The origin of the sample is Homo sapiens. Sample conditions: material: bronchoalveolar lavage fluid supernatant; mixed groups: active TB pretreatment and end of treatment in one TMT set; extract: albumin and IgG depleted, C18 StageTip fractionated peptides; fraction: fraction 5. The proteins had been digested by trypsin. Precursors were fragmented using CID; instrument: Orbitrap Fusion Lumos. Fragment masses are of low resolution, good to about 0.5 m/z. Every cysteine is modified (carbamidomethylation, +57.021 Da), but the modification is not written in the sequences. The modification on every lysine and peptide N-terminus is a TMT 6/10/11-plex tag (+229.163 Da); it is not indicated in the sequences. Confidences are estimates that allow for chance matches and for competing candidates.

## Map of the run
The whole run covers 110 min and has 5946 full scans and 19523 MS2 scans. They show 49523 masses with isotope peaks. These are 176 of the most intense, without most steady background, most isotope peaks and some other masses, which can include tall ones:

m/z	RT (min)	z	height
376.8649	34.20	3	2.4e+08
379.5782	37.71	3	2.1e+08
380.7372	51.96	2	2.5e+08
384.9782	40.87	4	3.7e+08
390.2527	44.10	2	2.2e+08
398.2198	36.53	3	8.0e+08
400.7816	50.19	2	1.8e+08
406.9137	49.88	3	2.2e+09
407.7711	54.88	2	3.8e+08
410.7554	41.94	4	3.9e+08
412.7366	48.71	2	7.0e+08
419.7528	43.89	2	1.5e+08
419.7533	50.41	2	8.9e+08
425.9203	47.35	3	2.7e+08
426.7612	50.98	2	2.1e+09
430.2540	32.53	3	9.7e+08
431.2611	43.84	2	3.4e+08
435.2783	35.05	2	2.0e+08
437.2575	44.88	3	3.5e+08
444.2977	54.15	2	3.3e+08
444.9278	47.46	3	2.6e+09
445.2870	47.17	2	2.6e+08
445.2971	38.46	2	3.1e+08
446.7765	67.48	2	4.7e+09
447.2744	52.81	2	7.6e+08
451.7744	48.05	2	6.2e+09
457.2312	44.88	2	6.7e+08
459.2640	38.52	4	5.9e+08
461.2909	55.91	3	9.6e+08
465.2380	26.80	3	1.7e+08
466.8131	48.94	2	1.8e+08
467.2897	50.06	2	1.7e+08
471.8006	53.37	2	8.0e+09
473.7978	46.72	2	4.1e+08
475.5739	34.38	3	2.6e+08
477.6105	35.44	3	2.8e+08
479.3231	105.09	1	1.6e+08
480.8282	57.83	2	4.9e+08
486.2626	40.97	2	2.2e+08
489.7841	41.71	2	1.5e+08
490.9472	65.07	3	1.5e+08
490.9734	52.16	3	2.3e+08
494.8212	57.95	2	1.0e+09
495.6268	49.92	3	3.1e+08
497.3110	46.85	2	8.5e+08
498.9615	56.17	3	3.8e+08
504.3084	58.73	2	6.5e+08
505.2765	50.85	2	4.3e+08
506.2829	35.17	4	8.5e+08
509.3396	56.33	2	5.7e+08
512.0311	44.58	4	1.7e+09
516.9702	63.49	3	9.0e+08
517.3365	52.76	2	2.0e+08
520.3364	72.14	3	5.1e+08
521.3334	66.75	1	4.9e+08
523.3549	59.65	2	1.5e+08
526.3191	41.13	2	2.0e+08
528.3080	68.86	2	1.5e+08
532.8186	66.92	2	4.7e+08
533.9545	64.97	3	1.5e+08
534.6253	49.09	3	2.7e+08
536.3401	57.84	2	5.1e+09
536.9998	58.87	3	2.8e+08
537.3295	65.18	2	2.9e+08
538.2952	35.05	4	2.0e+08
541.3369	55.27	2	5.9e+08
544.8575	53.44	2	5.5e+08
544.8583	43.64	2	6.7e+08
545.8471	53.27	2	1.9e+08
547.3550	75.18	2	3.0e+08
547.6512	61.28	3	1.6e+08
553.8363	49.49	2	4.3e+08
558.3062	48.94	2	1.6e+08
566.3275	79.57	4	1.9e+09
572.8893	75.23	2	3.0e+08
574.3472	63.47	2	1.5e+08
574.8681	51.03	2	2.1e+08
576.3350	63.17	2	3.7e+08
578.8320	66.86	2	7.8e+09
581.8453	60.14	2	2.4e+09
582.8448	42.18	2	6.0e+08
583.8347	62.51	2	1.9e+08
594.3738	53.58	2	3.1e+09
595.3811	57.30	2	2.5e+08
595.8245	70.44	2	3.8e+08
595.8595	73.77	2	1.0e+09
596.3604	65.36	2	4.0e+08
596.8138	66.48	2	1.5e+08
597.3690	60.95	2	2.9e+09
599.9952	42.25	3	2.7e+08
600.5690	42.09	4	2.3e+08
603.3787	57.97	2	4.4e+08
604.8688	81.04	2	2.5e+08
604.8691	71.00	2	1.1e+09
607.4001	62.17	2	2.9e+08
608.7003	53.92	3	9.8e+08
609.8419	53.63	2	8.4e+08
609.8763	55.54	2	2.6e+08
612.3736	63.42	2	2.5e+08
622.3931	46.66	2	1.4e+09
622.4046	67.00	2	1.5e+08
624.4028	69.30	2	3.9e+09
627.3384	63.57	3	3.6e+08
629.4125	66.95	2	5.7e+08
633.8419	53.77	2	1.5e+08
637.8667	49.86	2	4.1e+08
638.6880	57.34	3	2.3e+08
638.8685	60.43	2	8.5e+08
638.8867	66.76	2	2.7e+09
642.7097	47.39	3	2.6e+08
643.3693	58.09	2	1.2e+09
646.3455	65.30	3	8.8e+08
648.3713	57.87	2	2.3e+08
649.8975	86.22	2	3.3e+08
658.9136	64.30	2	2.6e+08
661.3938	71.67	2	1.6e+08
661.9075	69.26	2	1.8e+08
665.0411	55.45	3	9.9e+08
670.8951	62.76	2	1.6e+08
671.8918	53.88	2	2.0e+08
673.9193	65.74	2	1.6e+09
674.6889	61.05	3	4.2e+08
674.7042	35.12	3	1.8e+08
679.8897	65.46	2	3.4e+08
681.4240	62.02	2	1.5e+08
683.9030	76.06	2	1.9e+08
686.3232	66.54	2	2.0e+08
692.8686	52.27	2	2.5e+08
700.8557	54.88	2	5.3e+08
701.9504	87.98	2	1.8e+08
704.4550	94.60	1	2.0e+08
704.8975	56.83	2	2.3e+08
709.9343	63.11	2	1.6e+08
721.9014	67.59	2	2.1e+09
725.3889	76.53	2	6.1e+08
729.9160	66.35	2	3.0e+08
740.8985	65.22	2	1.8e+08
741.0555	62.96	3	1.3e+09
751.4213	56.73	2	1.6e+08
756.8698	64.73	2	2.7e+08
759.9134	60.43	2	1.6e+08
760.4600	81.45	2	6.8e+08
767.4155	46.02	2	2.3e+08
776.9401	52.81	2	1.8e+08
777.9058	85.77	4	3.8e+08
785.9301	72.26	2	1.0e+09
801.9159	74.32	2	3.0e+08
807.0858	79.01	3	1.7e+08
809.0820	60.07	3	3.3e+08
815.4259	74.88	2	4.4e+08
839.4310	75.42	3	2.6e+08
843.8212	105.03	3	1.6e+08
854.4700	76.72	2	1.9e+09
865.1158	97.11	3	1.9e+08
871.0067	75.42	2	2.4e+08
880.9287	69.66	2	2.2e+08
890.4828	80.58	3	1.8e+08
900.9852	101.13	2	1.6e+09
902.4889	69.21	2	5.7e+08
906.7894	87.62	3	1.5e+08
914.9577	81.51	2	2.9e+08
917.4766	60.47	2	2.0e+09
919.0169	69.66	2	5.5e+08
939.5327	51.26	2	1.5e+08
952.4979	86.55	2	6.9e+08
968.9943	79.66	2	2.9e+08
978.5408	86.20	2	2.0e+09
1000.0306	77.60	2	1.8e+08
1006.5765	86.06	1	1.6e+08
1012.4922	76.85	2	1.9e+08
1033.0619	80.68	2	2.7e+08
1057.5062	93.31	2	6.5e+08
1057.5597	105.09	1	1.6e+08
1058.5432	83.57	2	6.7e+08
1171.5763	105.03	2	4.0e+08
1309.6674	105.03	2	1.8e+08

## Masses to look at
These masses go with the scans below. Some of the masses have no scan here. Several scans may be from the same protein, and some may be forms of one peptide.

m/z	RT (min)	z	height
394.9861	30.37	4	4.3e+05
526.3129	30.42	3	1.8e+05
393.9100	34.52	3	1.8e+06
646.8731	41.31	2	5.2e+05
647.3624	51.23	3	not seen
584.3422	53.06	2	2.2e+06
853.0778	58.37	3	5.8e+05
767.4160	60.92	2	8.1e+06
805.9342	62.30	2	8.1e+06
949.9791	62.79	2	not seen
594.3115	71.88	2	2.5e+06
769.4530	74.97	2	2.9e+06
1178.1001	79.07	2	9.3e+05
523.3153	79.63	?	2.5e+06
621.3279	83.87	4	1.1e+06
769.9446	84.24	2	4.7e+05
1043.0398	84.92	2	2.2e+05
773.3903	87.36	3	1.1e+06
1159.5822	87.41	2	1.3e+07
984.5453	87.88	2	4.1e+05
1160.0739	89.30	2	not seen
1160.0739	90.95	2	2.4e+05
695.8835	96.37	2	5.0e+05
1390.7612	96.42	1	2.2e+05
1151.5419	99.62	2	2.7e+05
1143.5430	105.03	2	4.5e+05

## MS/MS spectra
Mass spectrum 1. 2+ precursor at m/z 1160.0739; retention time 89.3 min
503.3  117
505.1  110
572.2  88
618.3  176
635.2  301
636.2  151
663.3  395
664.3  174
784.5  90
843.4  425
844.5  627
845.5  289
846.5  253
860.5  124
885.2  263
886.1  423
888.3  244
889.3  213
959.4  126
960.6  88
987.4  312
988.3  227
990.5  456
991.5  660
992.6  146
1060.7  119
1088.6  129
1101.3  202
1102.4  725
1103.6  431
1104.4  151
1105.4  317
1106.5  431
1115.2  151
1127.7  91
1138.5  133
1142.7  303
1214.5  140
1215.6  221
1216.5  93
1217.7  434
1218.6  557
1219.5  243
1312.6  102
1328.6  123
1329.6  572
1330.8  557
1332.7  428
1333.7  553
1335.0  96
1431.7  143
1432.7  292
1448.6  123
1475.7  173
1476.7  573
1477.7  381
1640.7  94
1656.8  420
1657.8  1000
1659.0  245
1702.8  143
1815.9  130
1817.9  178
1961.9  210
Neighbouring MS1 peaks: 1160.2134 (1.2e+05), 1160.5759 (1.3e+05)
Interpreted peaks: 505.1 (y4); 618.3 (y5 +L); 843.4 (y7 +PQ); 990.5 (y8 +F); 1105.4 (y9 +N(+0.98)); 1218.6 (y10 +I); 1332.7 (y11 +N); 1431.7 (y12 +V); 1656.8 (y14 +PQ); 503.3 (b3 +EGS); 663.3 (b4 +C); 888.3 (b6 +PQ); 987.4 (b7 +V); 1101.3 (b8 +N); 1214.5 (b9 +I); 1329.6 (b10 +N(+0.98)); 1476.7 (b11 +F); 1088.6 (y9-NH3); 1312.6 (b10-NH3); 959.4 (a7); 664.3 (b4 iso1); 988.3 (b7 iso1); 1219.5 (y10 iso1); 1330.8 (b10 iso1); 1477.7 (b11 iso1)
What it could be:
  EGSCPQVNIN(+0.98)FPQLGLCR: 0.50
  EGSCPQVN(+0.98)INFPQLGLCR: 0.50
Same sequence; the site is what is uncertain.

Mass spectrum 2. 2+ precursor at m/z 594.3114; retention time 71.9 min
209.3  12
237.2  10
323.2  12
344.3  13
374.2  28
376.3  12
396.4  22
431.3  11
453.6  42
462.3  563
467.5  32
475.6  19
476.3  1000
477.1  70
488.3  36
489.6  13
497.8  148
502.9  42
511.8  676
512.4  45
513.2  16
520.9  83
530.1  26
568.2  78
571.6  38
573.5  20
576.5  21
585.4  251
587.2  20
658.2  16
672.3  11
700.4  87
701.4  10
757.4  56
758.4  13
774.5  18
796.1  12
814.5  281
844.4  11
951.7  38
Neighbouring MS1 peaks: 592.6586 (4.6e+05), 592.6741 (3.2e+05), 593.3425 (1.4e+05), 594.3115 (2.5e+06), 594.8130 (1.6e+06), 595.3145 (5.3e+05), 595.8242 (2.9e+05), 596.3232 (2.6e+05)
Interpreted peaks: 374.2 (y3 +HAF); 488.3 (y5 +GG); 530.1 (b2 +NW); 700.4 (b4 +GL); 757.4 (b5 +G); 814.5 (b6 +G); 951.7 (b7 +H); 476.3 (b7^2); 511.8 (b8^2 +A); 512.4 (b2-H2O); 585.4 (parent-H2O^2); 701.4 (b4 iso1); 758.4 (b5 iso1)
What it could be:
  NWGLGGHAF: 0.99

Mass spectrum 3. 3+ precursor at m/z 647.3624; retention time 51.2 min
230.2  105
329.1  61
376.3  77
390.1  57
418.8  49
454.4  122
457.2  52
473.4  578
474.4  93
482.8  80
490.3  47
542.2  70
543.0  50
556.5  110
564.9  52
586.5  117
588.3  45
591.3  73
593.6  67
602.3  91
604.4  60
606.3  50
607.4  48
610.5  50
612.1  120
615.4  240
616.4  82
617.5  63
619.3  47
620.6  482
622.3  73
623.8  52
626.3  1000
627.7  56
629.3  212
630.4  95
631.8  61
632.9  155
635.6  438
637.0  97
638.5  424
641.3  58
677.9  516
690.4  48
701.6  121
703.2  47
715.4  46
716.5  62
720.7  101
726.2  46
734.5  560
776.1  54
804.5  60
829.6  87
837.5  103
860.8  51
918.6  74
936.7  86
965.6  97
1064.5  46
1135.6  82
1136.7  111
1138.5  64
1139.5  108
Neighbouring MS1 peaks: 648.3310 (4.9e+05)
Interpreted peaks: 376.3 (y1 +K); 473.4 (y2 +P); 586.5 (y3 +I); 701.6 (y4 +D); 829.6 (y5 +Q); 418.8 (b6^2); 454.4 (b7^2 +A); 482.8 (b8^2 +G); 556.5 (b9^2 +F); 620.6 (b10^2 +Q); 677.9 (b11^2 +D); 734.5 (b12^2 +I); 474.4 (y2 iso1)
What it could be:
  QGVHQGAGFQDIPK: 0.99

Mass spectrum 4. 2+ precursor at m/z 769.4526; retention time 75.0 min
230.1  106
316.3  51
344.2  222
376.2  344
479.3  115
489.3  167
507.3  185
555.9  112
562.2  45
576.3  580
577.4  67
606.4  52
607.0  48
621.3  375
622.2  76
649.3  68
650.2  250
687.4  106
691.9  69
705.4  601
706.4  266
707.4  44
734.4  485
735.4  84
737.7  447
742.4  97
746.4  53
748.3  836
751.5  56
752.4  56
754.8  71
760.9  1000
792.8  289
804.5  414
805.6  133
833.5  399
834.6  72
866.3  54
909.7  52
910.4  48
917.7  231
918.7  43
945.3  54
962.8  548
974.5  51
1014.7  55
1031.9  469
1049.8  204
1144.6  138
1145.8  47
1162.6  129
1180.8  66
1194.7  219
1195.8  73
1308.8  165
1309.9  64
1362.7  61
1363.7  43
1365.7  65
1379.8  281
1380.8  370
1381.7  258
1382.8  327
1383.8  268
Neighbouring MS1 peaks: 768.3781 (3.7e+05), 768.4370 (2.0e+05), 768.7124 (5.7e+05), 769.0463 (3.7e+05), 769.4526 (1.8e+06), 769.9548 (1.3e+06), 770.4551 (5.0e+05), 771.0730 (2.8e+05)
Interpreted peaks: 376.2 (y1 +K); 576.3 (y3 +SL); 705.4 (y4 +E); 804.5 (y5 +V); 917.7 (y6 +L); 1194.7 (y8 +YN); 344.2 (b1 +N); 507.3 (b2 +Y); 621.3 (b3 +N); 734.4 (b4 +L); 833.5 (b5 +V); 1162.6 (b8 +ESL); 687.4 (y4-H2O); 1014.7 (y7-NH3); 1144.6 (b8-H2O); 316.3 (a1); 479.3 (a2); 489.3 (b2-H2O or y2); 760.9 (parent-H2O^2); 577.4 (y3 iso1); 622.2 (b3 iso1); 706.4 (y4 iso1); 735.4 (b4 iso1); 805.6 (y5 iso1); 834.6 (b5 iso1); 918.7 (y6 iso1); 1195.8 (y8 iso1)
What it could be:
  NYNLVESLK: 0.99

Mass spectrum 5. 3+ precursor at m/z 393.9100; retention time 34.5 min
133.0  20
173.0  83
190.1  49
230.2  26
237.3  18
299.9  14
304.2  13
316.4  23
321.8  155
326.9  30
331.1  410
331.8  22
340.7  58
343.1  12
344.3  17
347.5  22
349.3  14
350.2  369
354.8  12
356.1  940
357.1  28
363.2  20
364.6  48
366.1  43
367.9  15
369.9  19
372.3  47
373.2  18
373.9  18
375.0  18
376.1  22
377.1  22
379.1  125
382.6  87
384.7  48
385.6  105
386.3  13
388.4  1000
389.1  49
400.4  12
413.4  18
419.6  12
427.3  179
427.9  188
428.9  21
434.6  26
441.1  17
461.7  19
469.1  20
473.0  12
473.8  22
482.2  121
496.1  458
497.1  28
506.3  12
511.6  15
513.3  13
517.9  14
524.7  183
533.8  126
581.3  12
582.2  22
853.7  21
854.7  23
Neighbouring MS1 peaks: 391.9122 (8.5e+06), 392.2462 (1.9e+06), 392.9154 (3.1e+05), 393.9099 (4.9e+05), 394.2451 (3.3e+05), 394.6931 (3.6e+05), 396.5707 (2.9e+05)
Interpreted peaks: 190.1 (y2 +GN); 469.1 (y5 +AAH); 582.2 (y6 +I); 356.1 (b4^2); 853.7 (b6 +AA); 427.3 (b6^2); 496.1 (b7^2 +H); 331.1 (b7^3); 524.7 (b8^2 +G); 350.2 (b8^3); 173.0 (y2-NH3); 382.6 (b5-H2O^2)
What it could be:
  RVLIAAHGN: 0.95

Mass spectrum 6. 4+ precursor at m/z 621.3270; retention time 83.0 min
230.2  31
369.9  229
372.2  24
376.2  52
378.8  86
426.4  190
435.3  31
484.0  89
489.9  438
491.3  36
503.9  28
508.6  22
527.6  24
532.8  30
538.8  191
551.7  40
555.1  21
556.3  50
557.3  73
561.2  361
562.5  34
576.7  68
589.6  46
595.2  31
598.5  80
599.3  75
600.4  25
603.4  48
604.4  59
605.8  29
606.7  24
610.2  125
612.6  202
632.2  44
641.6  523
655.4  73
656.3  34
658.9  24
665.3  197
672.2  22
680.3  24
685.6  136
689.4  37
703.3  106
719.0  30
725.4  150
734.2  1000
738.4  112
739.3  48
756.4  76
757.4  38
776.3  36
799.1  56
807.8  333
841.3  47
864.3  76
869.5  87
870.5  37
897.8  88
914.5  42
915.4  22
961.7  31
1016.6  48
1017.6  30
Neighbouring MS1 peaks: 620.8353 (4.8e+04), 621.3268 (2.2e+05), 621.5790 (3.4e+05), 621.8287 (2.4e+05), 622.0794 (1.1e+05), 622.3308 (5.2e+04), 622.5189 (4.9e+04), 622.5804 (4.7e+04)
Interpreted peaks: 376.2 (y1 +K); 561.2 (y3 +AN); 689.4 (y4 +Q); 685.6 (y10^2); 734.2 (y11^2 +P); 807.8 (y12^2 +F); 914.5 (y14^2 +TL); 372.2 (b2 +AA); 556.3 (b4 +PS); 655.4 (b5 +V); 756.4 (b6 +T); 378.8 (b6^2); 869.5 (b7 +L); 1016.6 (b8 +F); 897.8 (b15^2); 738.4 (b6-H2O); 656.3 (b5 iso1); 739.3 (b6-H2O iso1); 870.5 (b7 iso1); 1017.6 (b8 iso1)
What it could be:
  AAPSVTLFPPSSEELQANK plus a calcium ion in place of two protons (+37.947 Da), site not determined: 0.90

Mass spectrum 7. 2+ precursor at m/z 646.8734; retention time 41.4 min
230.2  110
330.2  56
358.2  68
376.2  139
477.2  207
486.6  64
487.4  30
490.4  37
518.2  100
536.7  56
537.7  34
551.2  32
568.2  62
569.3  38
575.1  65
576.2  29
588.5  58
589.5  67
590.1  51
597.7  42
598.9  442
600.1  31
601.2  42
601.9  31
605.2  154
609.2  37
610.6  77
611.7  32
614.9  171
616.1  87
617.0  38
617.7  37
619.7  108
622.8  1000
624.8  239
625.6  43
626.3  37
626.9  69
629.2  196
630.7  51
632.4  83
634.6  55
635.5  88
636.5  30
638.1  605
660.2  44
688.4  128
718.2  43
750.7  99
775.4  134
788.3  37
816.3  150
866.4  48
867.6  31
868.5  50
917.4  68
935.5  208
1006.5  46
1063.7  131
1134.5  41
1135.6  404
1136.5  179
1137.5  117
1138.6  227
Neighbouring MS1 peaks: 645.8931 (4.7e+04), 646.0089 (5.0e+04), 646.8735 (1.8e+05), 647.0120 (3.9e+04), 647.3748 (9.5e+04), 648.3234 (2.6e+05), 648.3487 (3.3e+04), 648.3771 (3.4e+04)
Interpreted peaks: 376.2 (y1 +K); 477.2 (y2 +T); 605.2 (y3 +Q); 775.4 (y5 +GL); 935.5 (y6 +C); 1006.5 (y7 +A); 518.2 (b3 +GAC); 575.1 (b4 +G); 688.4 (b5 +L); 816.3 (b6 +Q); 330.2 (a2); 788.3 (a6); 638.1 (parent-H2O^2); 576.2 (b4 iso1)
What it could be:
  GACGLQTK: 0.99

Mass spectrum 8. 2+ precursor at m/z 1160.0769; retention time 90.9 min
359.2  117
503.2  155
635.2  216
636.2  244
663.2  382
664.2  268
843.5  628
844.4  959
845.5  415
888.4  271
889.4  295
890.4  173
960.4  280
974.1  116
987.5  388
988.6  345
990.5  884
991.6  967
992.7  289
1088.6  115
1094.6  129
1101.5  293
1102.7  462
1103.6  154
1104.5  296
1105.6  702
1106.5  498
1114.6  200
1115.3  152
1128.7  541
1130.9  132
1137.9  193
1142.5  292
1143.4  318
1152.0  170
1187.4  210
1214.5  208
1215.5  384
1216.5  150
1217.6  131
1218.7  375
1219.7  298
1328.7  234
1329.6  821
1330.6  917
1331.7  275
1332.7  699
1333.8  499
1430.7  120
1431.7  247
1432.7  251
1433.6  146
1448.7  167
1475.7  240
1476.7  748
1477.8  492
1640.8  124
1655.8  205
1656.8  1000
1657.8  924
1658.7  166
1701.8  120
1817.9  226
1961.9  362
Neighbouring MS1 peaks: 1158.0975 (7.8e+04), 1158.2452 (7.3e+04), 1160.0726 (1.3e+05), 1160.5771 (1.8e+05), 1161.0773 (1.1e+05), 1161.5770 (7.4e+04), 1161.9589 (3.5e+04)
Interpreted peaks: 843.5 (y7); 990.5 (y8 +F); 1105.6 (y9 +N(+0.98)); 1218.7 (y10 +I); 1332.7 (y11 +N); 1431.7 (y12 +V); 1656.8 (y14 +PQ); 359.2 (b1 +E); 503.2 (b3 +GS); 663.2 (b4 +C); 888.4 (b6 +PQ); 987.5 (b7 +V); 1101.5 (b8 +N); 1214.5 (b9 +I); 1329.6 (b10 +N(+0.98)); 1476.7 (b11 +F); 1701.8 (b13 +PQ); 1088.6 (y9-NH3); 635.2 (a4); 1448.7 (a11); 1106.5 (y9 iso1); 1219.7 (y10 iso1); 1333.8 (y11 iso1); 1432.7 (y12 iso1); 1477.8 (b11 iso1); 1657.8 (y14 iso1)
What it could be:
  EGSCPQVNIN(+0.98)FPQLGLCR: 0.85
  EGSCPQVNINFPQ(+0.98)LGLCR: 0.10
Same sequence; the site is what is uncertain.

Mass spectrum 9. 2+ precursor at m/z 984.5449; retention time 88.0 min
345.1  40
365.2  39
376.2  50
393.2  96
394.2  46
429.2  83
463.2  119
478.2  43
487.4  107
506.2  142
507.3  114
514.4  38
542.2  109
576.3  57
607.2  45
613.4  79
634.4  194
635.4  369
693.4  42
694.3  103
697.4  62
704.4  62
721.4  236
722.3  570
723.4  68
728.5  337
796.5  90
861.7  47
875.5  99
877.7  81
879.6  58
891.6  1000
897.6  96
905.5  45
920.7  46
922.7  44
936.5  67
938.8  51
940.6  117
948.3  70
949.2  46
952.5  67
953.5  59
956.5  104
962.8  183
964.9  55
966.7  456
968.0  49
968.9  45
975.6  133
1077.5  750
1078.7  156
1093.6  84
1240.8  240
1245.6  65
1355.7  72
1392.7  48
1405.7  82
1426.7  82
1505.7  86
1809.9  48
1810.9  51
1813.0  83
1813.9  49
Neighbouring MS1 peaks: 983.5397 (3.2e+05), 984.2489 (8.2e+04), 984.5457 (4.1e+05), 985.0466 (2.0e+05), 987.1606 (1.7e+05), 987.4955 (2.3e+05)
Interpreted peaks: 376.2 (y1 +K); 463.2 (y2 +S); 576.3 (y3 +I); 891.6 (y6 +PAF); 1093.6 (y8 +SD); 1240.8 (y9 +F); 1355.7 (y10 +D); 1426.7 (y11 +A); 429.2 (b2 +AQ); 542.2 (b3 +I); 613.4 (b4 +A); 728.5 (b5 +D); 875.5 (b6 +F); 1077.5 (b8 +SD); 1245.6 (b10 +PA); 1392.7 (b11 +F); 1505.7 (b12 +I); 514.4 (a3); 975.6 (parent-H2O^2); 1078.7 (b8 iso1)
What it could be:
  AQIADFSDPAFISK: 0.99

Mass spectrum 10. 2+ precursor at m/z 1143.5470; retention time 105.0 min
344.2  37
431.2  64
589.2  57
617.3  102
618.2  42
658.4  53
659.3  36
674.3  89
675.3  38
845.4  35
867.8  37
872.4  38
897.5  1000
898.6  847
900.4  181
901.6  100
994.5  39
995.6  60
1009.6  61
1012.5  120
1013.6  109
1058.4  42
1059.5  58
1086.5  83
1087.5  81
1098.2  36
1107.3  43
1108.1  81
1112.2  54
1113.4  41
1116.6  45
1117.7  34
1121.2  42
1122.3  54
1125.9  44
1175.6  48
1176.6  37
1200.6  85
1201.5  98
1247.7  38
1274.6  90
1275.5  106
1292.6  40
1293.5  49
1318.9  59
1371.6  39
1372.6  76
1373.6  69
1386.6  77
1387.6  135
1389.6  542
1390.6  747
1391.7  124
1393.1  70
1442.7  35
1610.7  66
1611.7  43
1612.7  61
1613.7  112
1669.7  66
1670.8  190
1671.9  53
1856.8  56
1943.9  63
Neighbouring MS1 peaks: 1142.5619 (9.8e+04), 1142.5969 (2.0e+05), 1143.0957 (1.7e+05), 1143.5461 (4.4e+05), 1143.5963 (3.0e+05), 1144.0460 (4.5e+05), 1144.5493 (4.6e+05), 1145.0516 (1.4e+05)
Interpreted peaks: 897.5 (y7); 1012.5 (y8 +N(+0.98)); 1200.6 (y10 +GM); 1386.6 (y11 +W); 1612.7 (y13 +PQ(+0.98)); 1669.7 (y14 +G); 344.2 (b1 +N); 431.2 (b2 +S); 617.3 (b3 +W); 674.3 (b4 +G); 900.4 (b6 +PQ(+0.98)); 1086.5 (b7 +W); 1274.6 (b9 +GM); 1389.6 (b10 +N(+0.98)); 994.5 (y8-H2O); 995.6 (y8-NH3); 1371.6 (b10-H2O); 1372.6 (b10-NH3); 589.2 (a3); 872.4 (a6); 618.2 (b3 iso1); 675.3 (b4 iso1); 901.6 (b6 iso1); 1373.6 (b10-NH3 iso1)
What it could be:
  NSWGPQ(+0.98)WGMN(+0.98)GYFLIER: 0.95

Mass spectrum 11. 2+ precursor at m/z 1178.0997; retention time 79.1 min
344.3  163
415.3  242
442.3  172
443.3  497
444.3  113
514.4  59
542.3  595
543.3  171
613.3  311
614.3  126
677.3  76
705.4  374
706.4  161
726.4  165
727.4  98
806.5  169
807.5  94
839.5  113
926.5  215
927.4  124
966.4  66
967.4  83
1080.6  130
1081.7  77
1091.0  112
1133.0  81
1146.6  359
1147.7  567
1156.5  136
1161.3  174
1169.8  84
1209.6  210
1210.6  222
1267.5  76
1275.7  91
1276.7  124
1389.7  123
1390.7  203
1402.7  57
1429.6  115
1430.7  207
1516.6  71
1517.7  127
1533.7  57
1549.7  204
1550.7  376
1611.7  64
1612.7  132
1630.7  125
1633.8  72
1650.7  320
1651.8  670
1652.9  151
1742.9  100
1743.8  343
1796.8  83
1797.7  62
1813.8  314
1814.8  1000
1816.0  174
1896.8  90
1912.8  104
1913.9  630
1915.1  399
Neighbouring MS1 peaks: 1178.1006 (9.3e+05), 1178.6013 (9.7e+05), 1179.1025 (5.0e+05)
Interpreted peaks: 442.3 (y4); 613.3 (y6 +GN); 726.4 (y7 +I); 839.5 (y8 +L); 926.5 (y9 +S); 1146.6 (y11 +GY); 1275.7 (y12 +E); 1389.7 (y13 +N); 1549.7 (y14 +C); 1650.7 (y15 +T); 1813.8 (y16 +Y); 1912.8 (y17 +V); 344.3 (b1 +N); 443.3 (b2 +V); 542.3 (b3 +V); 705.4 (b4 +Y); 806.5 (b5 +T); 966.4 (b6 +C); 1080.6 (b7 +N); 1209.6 (b8 +E); 1429.6 (b10 +GY); 1516.6 (b11 +S); 1742.9 (b13 +LI); 1913.9 (b15 +GN); 1633.8 (y15-NH3); 1796.8 (y16-NH3); 1611.7 (b12-H2O); 1612.7 (b12-NH3); 1896.8 (b15-NH3); 415.3 (a2); 514.4 (a3); 677.3 (a4); 444.3 (b2 iso1); 543.3 (b3 iso1); 614.3 (y6 iso1); 706.4 (b4 iso1); 727.4 (y7 iso1); 807.5 (b5 iso1); 927.4 (y9 iso1); 1081.7 (b7 iso1); 1797.7 (y16-NH3 iso1)
What it could be:
  NVVYTCNEGYSLIGNPVAR: 0.99

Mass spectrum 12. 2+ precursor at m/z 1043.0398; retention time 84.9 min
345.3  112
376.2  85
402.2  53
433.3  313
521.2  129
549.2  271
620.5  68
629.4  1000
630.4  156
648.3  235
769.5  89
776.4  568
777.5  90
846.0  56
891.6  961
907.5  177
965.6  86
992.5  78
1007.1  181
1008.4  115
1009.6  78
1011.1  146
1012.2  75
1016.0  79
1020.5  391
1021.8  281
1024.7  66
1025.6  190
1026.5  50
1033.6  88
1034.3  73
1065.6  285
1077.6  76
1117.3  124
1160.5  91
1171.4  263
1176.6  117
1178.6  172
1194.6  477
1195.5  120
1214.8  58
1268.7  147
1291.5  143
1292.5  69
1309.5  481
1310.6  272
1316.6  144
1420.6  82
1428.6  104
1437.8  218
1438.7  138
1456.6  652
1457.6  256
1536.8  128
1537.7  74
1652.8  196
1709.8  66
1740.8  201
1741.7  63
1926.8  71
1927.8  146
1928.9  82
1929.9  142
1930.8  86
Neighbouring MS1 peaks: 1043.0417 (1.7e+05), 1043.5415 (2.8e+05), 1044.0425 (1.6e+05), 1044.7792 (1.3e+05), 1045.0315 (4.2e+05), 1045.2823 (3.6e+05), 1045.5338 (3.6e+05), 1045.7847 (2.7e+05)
Interpreted peaks: 376.2 (y1 +K); 433.3 (y2 +G); 629.4 (y4 +PV); 776.4 (y5 +F); 907.5 (y6 +M); 1008.4 (y7 +T); 1065.6 (y8 +G); 1194.6 (y9 +E); 1437.8 (y11 +QD); 1536.8 (y12 +V); 1740.8 (y14 +GF); 345.3 (b1 +D); 402.2 (b2 +G); 549.2 (b3 +F); 648.3 (b4 +V); 891.6 (b6 +QD); 1020.5 (b7 +E); 1077.6 (b8 +G); 1178.6 (b9 +T); 1456.6 (b11 +MF); 1652.8 (b13 +PV); 1709.8 (b14 +G); 1176.6 (y9-H2O); 1160.5 (b9-H2O); 1291.5 (b10-H2O); 521.2 (a3); 620.5 (a4); 992.5 (a7); 1309.5 (b10 or y10); 777.5 (y5 iso1); 1195.5 (y9 iso1); 1438.7 (y11 iso1); 1457.6 (b11 iso1); 1537.7 (y12 iso1); 1741.7 (y14 iso1)
What it could be:
  DGFVQDEGTMFPVGK: 0.99

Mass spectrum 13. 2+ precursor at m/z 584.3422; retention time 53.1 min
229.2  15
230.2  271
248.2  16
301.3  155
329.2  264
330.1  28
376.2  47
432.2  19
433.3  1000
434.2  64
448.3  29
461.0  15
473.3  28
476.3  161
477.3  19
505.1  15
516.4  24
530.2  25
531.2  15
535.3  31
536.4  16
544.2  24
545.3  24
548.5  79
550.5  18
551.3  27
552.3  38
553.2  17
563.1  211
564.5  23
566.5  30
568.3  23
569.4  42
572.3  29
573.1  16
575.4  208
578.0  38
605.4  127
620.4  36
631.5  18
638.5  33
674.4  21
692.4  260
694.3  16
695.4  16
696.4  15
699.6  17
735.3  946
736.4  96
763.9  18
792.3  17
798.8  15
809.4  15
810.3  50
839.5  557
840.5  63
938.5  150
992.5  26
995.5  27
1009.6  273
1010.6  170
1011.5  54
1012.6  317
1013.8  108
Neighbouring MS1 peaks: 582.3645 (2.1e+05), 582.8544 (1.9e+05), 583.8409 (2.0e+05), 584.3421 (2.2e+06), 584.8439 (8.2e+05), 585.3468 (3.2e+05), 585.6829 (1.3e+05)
Interpreted peaks: 376.2 (y1 +K); 433.3 (y2 +G); 605.4 (y4 +GD); 692.4 (y5 +S); 839.5 (y6 +F); 329.2 (b1 +V); 476.3 (b2 +F); 620.4 (b4 +SG); 735.3 (b5 +D); 674.4 (y5-H2O); 545.3 (b3-H2O); 301.3 (a1); 448.3 (a2); 535.3 (a3); 575.4 (parent-H2O^2); 434.2 (y2 iso1); 477.3 (b2 iso1); 736.4 (b5 iso1); 840.5 (y6 iso1)
What it could be:
  VFSGDGK: 0.99

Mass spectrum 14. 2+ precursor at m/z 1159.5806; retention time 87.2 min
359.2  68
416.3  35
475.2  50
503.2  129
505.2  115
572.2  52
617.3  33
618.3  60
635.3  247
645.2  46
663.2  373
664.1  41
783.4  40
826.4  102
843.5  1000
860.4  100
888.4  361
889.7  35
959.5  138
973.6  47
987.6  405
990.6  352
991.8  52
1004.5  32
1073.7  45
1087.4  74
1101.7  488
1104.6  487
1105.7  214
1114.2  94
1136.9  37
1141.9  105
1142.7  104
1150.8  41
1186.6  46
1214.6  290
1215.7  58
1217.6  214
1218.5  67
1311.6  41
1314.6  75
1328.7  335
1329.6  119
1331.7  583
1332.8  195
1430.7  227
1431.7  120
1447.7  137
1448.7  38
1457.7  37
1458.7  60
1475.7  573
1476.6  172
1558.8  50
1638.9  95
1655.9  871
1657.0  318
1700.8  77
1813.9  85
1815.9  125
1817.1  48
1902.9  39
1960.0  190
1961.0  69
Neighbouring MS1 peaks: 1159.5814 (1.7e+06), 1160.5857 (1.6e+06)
Relative to scan 8, this peptide measures about 0.99 Da lighter. The peaks in common include scan 8's b1, b3, b4, b6, b7, b9, y7 and y8.
Interpreted peaks: 505.2 (y4); 618.3 (y5 +L); 843.5 (y7 +PQ); 990.6 (y8 +F); 1104.6 (y9 +N); 1217.6 (y10 +I); 1331.7 (y11 +N); 1430.7 (y12 +V); 1558.8 (y13 +Q); 1655.9 (y14 +P); 1815.9 (y15 +C); 1902.9 (y16 +S); 1960.0 (y17 +G); 359.2 (b1 +E); 416.3 (b2 +G); 503.2 (b3 +S); 663.2 (b4 +C); 888.4 (b6 +PQ); 987.6 (b7 +V); 1214.6 (b9 +NI); 1328.7 (b10 +N); 1475.7 (b11 +F); 1700.8 (b13 +PQ); 1813.9 (b14 +L); 826.4 (y7-NH3); 973.6 (y8-NH3); 1314.6 (y11-NH3); 1638.9 (y14-NH3); 645.2 (b4-H2O); 1311.6 (b10-NH3); 1457.7 (b11-H2O); 1458.7 (b11-NH3); 475.2 (a3); 635.3 (a4); 860.4 (a6); 959.5 (a7); 1073.7 (a8); 1186.6 (a9); 1447.7 (a11); 1150.8 (parent-H2O^2); 664.1 (b4 iso1); 991.8 (y8 iso1); 1105.7 (y9 iso1); 1215.7 (b9 iso1); 1218.5 (y10 iso1); 1329.6 (b10 iso1); 1332.8 (y11 iso1); 1431.7 (y12 iso1); 1476.6 (b11 iso1); 1657.0 (y14 iso1); 1961.0 (y17 iso1)
What it could be:
  EGSCPQVNINFPQLGLCR: 0.99

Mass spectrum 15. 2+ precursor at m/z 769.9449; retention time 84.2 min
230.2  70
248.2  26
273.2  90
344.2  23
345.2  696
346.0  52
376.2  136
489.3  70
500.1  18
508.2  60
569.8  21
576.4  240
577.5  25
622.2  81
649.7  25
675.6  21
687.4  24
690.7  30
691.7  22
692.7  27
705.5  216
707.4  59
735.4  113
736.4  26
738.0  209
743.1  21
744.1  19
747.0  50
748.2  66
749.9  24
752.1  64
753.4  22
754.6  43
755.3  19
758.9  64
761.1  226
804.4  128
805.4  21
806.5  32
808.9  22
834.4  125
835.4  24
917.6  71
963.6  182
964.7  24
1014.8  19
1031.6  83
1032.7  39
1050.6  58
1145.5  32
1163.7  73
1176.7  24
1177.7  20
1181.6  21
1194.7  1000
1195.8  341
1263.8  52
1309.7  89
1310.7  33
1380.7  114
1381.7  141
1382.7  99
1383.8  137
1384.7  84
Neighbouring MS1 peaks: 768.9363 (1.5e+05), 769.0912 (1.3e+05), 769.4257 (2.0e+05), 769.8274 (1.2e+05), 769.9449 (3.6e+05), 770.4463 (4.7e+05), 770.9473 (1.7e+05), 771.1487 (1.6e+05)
Compared with scan 4, the neutral mass is about 0.98 Da heavier. Shared peaks include that scan's y1, y3, y4, y5, y6 and y8.
Interpreted peaks: 376.2 (y1 +K); 489.3 (y2 +L); 576.4 (y3 +S); 705.5 (y4 +E); 804.4 (y5 +V); 917.6 (y6 +L); 1031.6 (y7 +N); 1194.7 (y8 +Y); 345.2 (b1 +N(+0.98)); 508.2 (b2 +Y); 622.2 (b3 +N); 735.4 (b4 +L); 834.4 (b5 +V); 963.6 (b6 +E); 1050.6 (b7 +S); 1163.7 (b8 +L); 687.4 (y4-H2O); 1176.7 (y8-H2O); 1145.5 (b8-H2O); 707.4 (a4); 806.5 (a5); 761.1 (parent-H2O^2); 577.5 (y3 iso1); 736.4 (b4 iso1); 805.4 (y5 iso1); 835.4 (b5 iso1); 964.7 (b6 iso1); 1032.7 (y7 iso1); 1195.8 (y8 iso1)
What it could be:
  N(+0.98)YNLVESLK: 0.99

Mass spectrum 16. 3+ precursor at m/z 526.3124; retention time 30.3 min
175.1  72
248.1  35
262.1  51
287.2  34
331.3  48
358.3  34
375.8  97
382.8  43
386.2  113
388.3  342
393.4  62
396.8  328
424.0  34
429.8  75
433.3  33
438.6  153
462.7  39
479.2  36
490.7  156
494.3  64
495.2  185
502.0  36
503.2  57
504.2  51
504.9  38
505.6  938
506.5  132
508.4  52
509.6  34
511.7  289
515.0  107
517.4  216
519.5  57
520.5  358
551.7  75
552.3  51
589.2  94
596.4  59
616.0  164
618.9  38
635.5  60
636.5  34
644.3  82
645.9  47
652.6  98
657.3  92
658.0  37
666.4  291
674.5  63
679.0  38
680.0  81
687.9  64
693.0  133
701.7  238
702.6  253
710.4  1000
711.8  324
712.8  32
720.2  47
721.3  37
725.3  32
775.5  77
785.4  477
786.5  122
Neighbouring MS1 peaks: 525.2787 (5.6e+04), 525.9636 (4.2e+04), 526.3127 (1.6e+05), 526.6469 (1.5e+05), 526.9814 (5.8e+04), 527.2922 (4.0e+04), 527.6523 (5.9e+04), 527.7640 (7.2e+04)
Interpreted peaks: 175.1 (y1 +R); 589.2 (y5); 785.4 (y7 +PV); 393.4 (y7^2); 596.4 (y10^2 +HLR); 645.9 (y11^2 +V); 287.2 (b1 +G); 386.2 (b2 +V); 396.8 (b5^2 +HLR); 616.0 (b9^2); 666.4 (b10^2 +T); 701.7 (b11^2 +A); 775.5 (b5-NH3); 657.3 (b10-H2O^2); 693.0 (b11-H2O^2); 358.3 (a2); 495.2 (b7^2 or a3); 520.5 (parent-H2O^3); 786.5 (y7 iso1)
What it could be:
  GVHLRPVNQTAR: 0.99

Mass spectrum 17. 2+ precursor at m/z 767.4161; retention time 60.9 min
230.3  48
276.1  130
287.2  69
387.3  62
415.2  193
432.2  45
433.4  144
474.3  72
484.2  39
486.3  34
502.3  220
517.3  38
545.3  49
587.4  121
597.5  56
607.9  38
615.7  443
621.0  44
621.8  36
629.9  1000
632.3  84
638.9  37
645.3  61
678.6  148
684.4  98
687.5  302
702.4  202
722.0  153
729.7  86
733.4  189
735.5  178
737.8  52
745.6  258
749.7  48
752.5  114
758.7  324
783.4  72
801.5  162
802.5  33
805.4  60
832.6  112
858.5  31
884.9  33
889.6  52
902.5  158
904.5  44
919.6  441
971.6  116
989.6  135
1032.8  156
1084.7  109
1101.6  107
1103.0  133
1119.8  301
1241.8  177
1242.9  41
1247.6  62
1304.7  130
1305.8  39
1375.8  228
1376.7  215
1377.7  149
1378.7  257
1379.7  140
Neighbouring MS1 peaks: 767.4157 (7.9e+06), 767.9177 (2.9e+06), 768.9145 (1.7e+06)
Interpreted peaks: 276.1 (y2 +PC); 432.2 (y3 +R); 545.3 (y4 +I); 632.3 (y5 +S); 733.4 (y6 +T); 832.6 (y7 +V); 919.6 (y8 +S); 1119.8 (y10 +SI); 1247.6 (y11 +Q); 287.2 (b1 +G); 415.2 (b2 +Q); 502.3 (b3 +S); 702.4 (b5 +IS); 801.5 (b6 +V); 902.5 (b7 +T); 989.6 (b8 +S); 629.9 (b10^2 +IR); 678.6 (b11^2 +P); 1101.6 (y10-H2O); 484.2 (b3-H2O); 597.5 (b4-H2O); 684.4 (b5-H2O); 783.4 (b6-H2O); 971.6 (b8-H2O); 1084.7 (b9-H2O); 1241.8 (b10-NH3); 387.3 (a2); 474.3 (a3); 587.4 (a4); 758.7 (parent-H2O^2); 802.5 (b6 iso1); 1242.9 (b10-NH3 iso1)
What it could be:
  GQSISVTSIRPC: 0.99

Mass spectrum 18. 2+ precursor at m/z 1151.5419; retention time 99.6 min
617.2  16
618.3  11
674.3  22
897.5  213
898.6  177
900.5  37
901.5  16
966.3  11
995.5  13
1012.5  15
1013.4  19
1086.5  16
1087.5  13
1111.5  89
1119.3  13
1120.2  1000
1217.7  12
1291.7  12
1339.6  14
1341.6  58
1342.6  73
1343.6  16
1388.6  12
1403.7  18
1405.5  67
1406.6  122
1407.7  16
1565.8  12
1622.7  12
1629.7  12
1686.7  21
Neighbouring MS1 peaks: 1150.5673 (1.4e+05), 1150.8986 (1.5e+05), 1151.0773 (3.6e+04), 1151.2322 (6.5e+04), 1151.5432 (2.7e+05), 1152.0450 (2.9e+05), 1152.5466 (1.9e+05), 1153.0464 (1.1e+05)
Against scan 10, this peptide measures about 15.99 Da heavier. Recurring here: scan 10's b4, b6, b7 and y7. Shifted by that mass: scan 10's b10 to 1405.5.
Interpreted peaks: 897.5 (y7); 674.3 (b4); 900.5 (b6 +PQ(+0.98)); 1086.5 (b7 +W); 1405.5 (b10 +GM(+15.99)N(+0.98)); 1388.6 (b10-NH3); 901.5 (b6 iso1); 1087.5 (b7 iso1)
What it could be:
  NSWGPQ(+0.98)WGM(+15.99)N(+0.98)GYFLIER: 0.65
  N(+0.98)SWGPQWGM(+15.99)N(+0.98)GYFLIER: 0.15
  something unlisted: 0.20
Same sequence; the site is what is uncertain.

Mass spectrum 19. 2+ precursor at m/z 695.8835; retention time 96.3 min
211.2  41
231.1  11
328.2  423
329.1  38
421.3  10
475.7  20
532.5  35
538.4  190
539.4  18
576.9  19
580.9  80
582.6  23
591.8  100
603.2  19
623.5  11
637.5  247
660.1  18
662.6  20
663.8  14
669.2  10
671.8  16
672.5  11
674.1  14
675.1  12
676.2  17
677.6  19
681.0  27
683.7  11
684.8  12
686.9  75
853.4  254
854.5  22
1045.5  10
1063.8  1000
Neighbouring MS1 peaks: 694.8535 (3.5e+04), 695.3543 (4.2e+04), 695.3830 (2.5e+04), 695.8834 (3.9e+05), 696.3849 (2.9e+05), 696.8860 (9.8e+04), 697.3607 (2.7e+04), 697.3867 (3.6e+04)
Interpreted peaks: 328.2 (y3 +PLV); 538.4 (y5 +PI); 532.5 (b3 +AAC); 853.4 (b6 +ASY); 1063.8 (b8 +PI); 686.9 (parent-H2O^2); 539.4 (y5 iso1); 854.5 (b6 iso1)
What it could be:
  AACASYPIPLV: 0.99

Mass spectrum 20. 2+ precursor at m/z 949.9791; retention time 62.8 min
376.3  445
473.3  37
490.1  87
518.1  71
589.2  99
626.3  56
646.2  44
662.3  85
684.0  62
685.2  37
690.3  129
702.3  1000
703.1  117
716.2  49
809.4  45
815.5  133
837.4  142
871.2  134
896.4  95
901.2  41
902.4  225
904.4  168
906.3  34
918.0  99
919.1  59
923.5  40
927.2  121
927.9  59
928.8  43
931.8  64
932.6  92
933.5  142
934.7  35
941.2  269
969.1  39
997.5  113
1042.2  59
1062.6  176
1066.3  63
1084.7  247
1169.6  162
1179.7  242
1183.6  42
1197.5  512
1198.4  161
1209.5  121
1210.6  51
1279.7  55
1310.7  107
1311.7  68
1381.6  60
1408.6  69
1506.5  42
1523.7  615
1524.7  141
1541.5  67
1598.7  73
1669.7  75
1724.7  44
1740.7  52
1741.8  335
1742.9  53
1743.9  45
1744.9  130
Interpreted peaks: 376.3 (y1 +K); 702.3 (y4 +PND); 815.5 (y5 +L); 902.4 (y6 +S); 1062.6 (y7 +C); 1209.5 (y8 +F); 1310.7 (y9 +T); 1381.6 (y10 +A); 1541.5 (y11 +C); 1598.7 (y12 +G); 518.1 (b3 +AGC); 589.2 (b4 +A); 690.3 (b5 +T); 837.4 (b6 +F); 997.5 (b7 +C); 1084.7 (b8 +S); 1197.5 (b9 +L); 1408.6 (b11 +PN); 1523.7 (b12 +D); 473.3 (y2-H2O); 685.2 (y4-NH3); 1066.3 (b8-H2O); 1179.7 (b9-H2O); 1506.5 (b12-NH3); 490.1 (a3); 662.3 (a5); 809.4 (a6); 941.2 (parent-H2O^2); 703.1 (y4 iso1); 1198.4 (b9 iso1); 1210.6 (y8 iso1); 1311.7 (y9 iso1); 1524.7 (b12 iso1)
What it could be:
  AGCATFCSLPNDK: 0.99

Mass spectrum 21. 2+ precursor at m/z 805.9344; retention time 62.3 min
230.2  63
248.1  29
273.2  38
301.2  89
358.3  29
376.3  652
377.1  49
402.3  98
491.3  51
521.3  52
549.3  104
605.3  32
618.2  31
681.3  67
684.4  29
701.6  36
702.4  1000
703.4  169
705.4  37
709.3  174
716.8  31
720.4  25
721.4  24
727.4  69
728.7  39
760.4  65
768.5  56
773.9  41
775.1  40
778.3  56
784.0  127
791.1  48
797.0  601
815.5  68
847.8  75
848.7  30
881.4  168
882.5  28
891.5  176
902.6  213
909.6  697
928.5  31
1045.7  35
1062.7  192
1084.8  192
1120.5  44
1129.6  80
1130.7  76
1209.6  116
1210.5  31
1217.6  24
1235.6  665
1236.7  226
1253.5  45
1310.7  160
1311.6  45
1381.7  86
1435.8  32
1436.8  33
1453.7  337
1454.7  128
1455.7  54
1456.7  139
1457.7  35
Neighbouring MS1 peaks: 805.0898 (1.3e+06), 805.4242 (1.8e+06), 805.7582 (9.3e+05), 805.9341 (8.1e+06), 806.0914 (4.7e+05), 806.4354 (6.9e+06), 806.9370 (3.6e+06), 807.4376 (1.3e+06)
Against scan 20, the neutral mass is about 288.09 Da lighter. Shared peaks include that scan's y1, y4, y5, y6, y7, y8 and y9. Moved by the same mass: that scan's b4 to 301.2 (b1 here), b5 to 402.3 (b2 here), b6 to 549.3 (b3 here), b7 to 709.3 (b4 here), b9 to 909.6 (b6 here).
Interpreted peaks: 376.3 (y1 +K); 491.3 (y2 +D); 605.3 (y3 +N); 702.4 (y4 +P); 815.5 (y5 +L); 902.6 (y6 +S); 1062.7 (y7 +C); 1209.6 (y8 +F); 1310.7 (y9 +T); 301.2 (b1 +A); 402.3 (b2 +T); 549.3 (b3 +F); 709.3 (b4 +C); 909.6 (b6 +SL); 1120.5 (b8 +PN); 1235.6 (b9 +D); 358.3 (y1-H2O); 684.4 (y4-H2O); 778.3 (b5-H2O); 891.5 (b6-H2O); 1217.6 (b9-H2O); 273.2 (a1); 521.3 (a3); 681.3 (a4); 768.5 (a5); 881.4 (a6); 797.0 (parent-H2O^2); 377.1 (y1 iso1); 703.4 (y4 iso1); 1210.5 (y8 iso1); 1236.7 (b9 iso1); 1311.6 (y9 iso1)
What it could be:
  ATFCSLPNDK: 0.99

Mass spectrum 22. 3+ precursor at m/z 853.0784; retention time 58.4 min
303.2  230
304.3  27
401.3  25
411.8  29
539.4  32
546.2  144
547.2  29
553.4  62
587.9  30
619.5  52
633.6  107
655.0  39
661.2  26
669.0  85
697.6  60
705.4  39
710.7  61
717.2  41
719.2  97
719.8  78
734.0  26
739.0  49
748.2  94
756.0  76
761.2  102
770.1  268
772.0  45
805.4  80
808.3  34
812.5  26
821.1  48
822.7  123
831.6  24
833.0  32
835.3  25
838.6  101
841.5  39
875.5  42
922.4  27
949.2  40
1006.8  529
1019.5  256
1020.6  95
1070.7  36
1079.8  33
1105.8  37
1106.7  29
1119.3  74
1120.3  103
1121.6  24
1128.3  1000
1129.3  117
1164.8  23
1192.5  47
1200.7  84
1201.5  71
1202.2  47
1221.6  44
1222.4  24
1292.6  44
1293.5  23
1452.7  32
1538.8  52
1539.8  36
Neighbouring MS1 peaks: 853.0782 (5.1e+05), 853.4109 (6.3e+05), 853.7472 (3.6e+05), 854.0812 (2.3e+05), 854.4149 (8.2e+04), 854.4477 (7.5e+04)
Interpreted peaks: 303.2 (y2 +QR); 546.2 (y4 +QD); 661.2 (y5 +D); 808.3 (y6 +F); 922.4 (y7 +N); 1019.5 (y8 +P); 1120.3 (y9 +T); 1221.6 (y10 +T); 1292.6 (y11 +A); 1452.7 (y12 +C); 822.7 (b6); 411.8 (b6^2); 553.4 (b8^2 +PW); 633.6 (b9^2 +C); 669.0 (b10^2 +A); 719.2 (b11^2 +T); 1538.8 (b12 +T); 770.1 (b12^2); 875.5 (b14^2 +PN); 949.2 (b15^2 +F); 1006.8 (b16^2 +D); 1070.7 (b17^2 +Q); 1128.3 (b18^2 +D); 805.4 (b6-NH3); 761.2 (b12-H2O^2); 547.2 (y4 iso1); 1020.6 (y8 iso1); 1222.4 (y10 iso1); 1293.5 (y11 iso1); 1539.8 (b12 iso1)
What it could be:
  GRPGPQPWCATTPNFDQDQR: 0.99

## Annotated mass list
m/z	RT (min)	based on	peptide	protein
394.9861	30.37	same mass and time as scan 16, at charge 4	GVHLRPVNQTAR	SHTN1
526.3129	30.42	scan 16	GVHLRPVNQTAR	SHTN1
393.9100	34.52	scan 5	RVLIAAHGN	PGAM1 (or a close relative)
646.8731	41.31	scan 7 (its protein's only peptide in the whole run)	GACGLQTK	VMO1 (rests on one peptide)
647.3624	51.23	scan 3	QGVHQGAGFQDIPK	TSN
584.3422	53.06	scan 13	VFSGDGK	C7
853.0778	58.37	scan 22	GRPGPQPWCATTPNFDQDQR	F12
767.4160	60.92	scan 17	GQSISVTSIRPC	C7
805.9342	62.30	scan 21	ATFCSLPNDK	WFDC2
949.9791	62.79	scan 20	AGCATFCSLPNDK	WFDC2
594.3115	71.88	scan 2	NWGLGGHAF	F12
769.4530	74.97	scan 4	NYNLVESLK	SERPIND1
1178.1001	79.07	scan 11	NVVYTCNEGYSLIGNPVAR	C7
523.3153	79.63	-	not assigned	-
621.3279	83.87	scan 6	AAPSVTLFPPSSEELQANK with a calcium ion in place of two protons (+37.947 Da) (unlocalised)	IGLC2 (or a close relative)
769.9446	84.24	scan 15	N(+0.98)YNLVESLK	SERPIND1
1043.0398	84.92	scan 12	DGFVQDEGTMFPVGK	C7
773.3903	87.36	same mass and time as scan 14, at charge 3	EGSCPQVNINFPQLGLCR	WFDC2
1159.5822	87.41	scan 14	EGSCPQVNINFPQLGLCR	WFDC2
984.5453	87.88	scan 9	AQIADFSDPAFISK	SERPIND1
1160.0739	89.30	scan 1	EGSCPQVNIN(+0.98)FPQLGLCR (site uncertain)	WFDC2
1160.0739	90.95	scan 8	EGSCPQVNIN(+0.98)FPQLGLCR (site uncertain)	WFDC2
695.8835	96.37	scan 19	AACASYPIPLV	CTSH
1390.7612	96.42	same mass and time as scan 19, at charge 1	AACASYPIPLV	CTSH
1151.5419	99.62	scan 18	NSWGPQ(+0.98)WGM(+15.99)N(+0.98)GYFLIER (site uncertain)	CTSH
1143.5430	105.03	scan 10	NSWGPQ(+0.98)WGMN(+0.98)GYFLIER	CTSH

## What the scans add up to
- Scans 1, 8, 14, 20 and 21: 3 peptides of WAP four-disulfide core domain protein 2 (WFDC2, Q14508). These scans cover residues 64-94 of its 124 residues.
- Scans 2 and 22: 2 peptides of Coagulation factor XII (F12, P00748). These scans cover residues 65-84 and 257-265 of its 615 residues.
- Scans 4, 9 and 15: 2 peptides of Heparin cofactor 2 (SERPIND1, P05546). These scans cover residues 248-261 and 402-410 of its 499 residues.
- Scans 10, 18 and 19: 2 peptides of Pro-cathepsin H (CTSH, P09668). These scans cover residues 301-317 and 325-335 of its 335 residues.
- Scans 11, 12, 13 and 17: 4 peptides of Complement component C7 (C7, P10643). These scans cover residues 168-174, 579-612 and 827-838 of its 843 residues.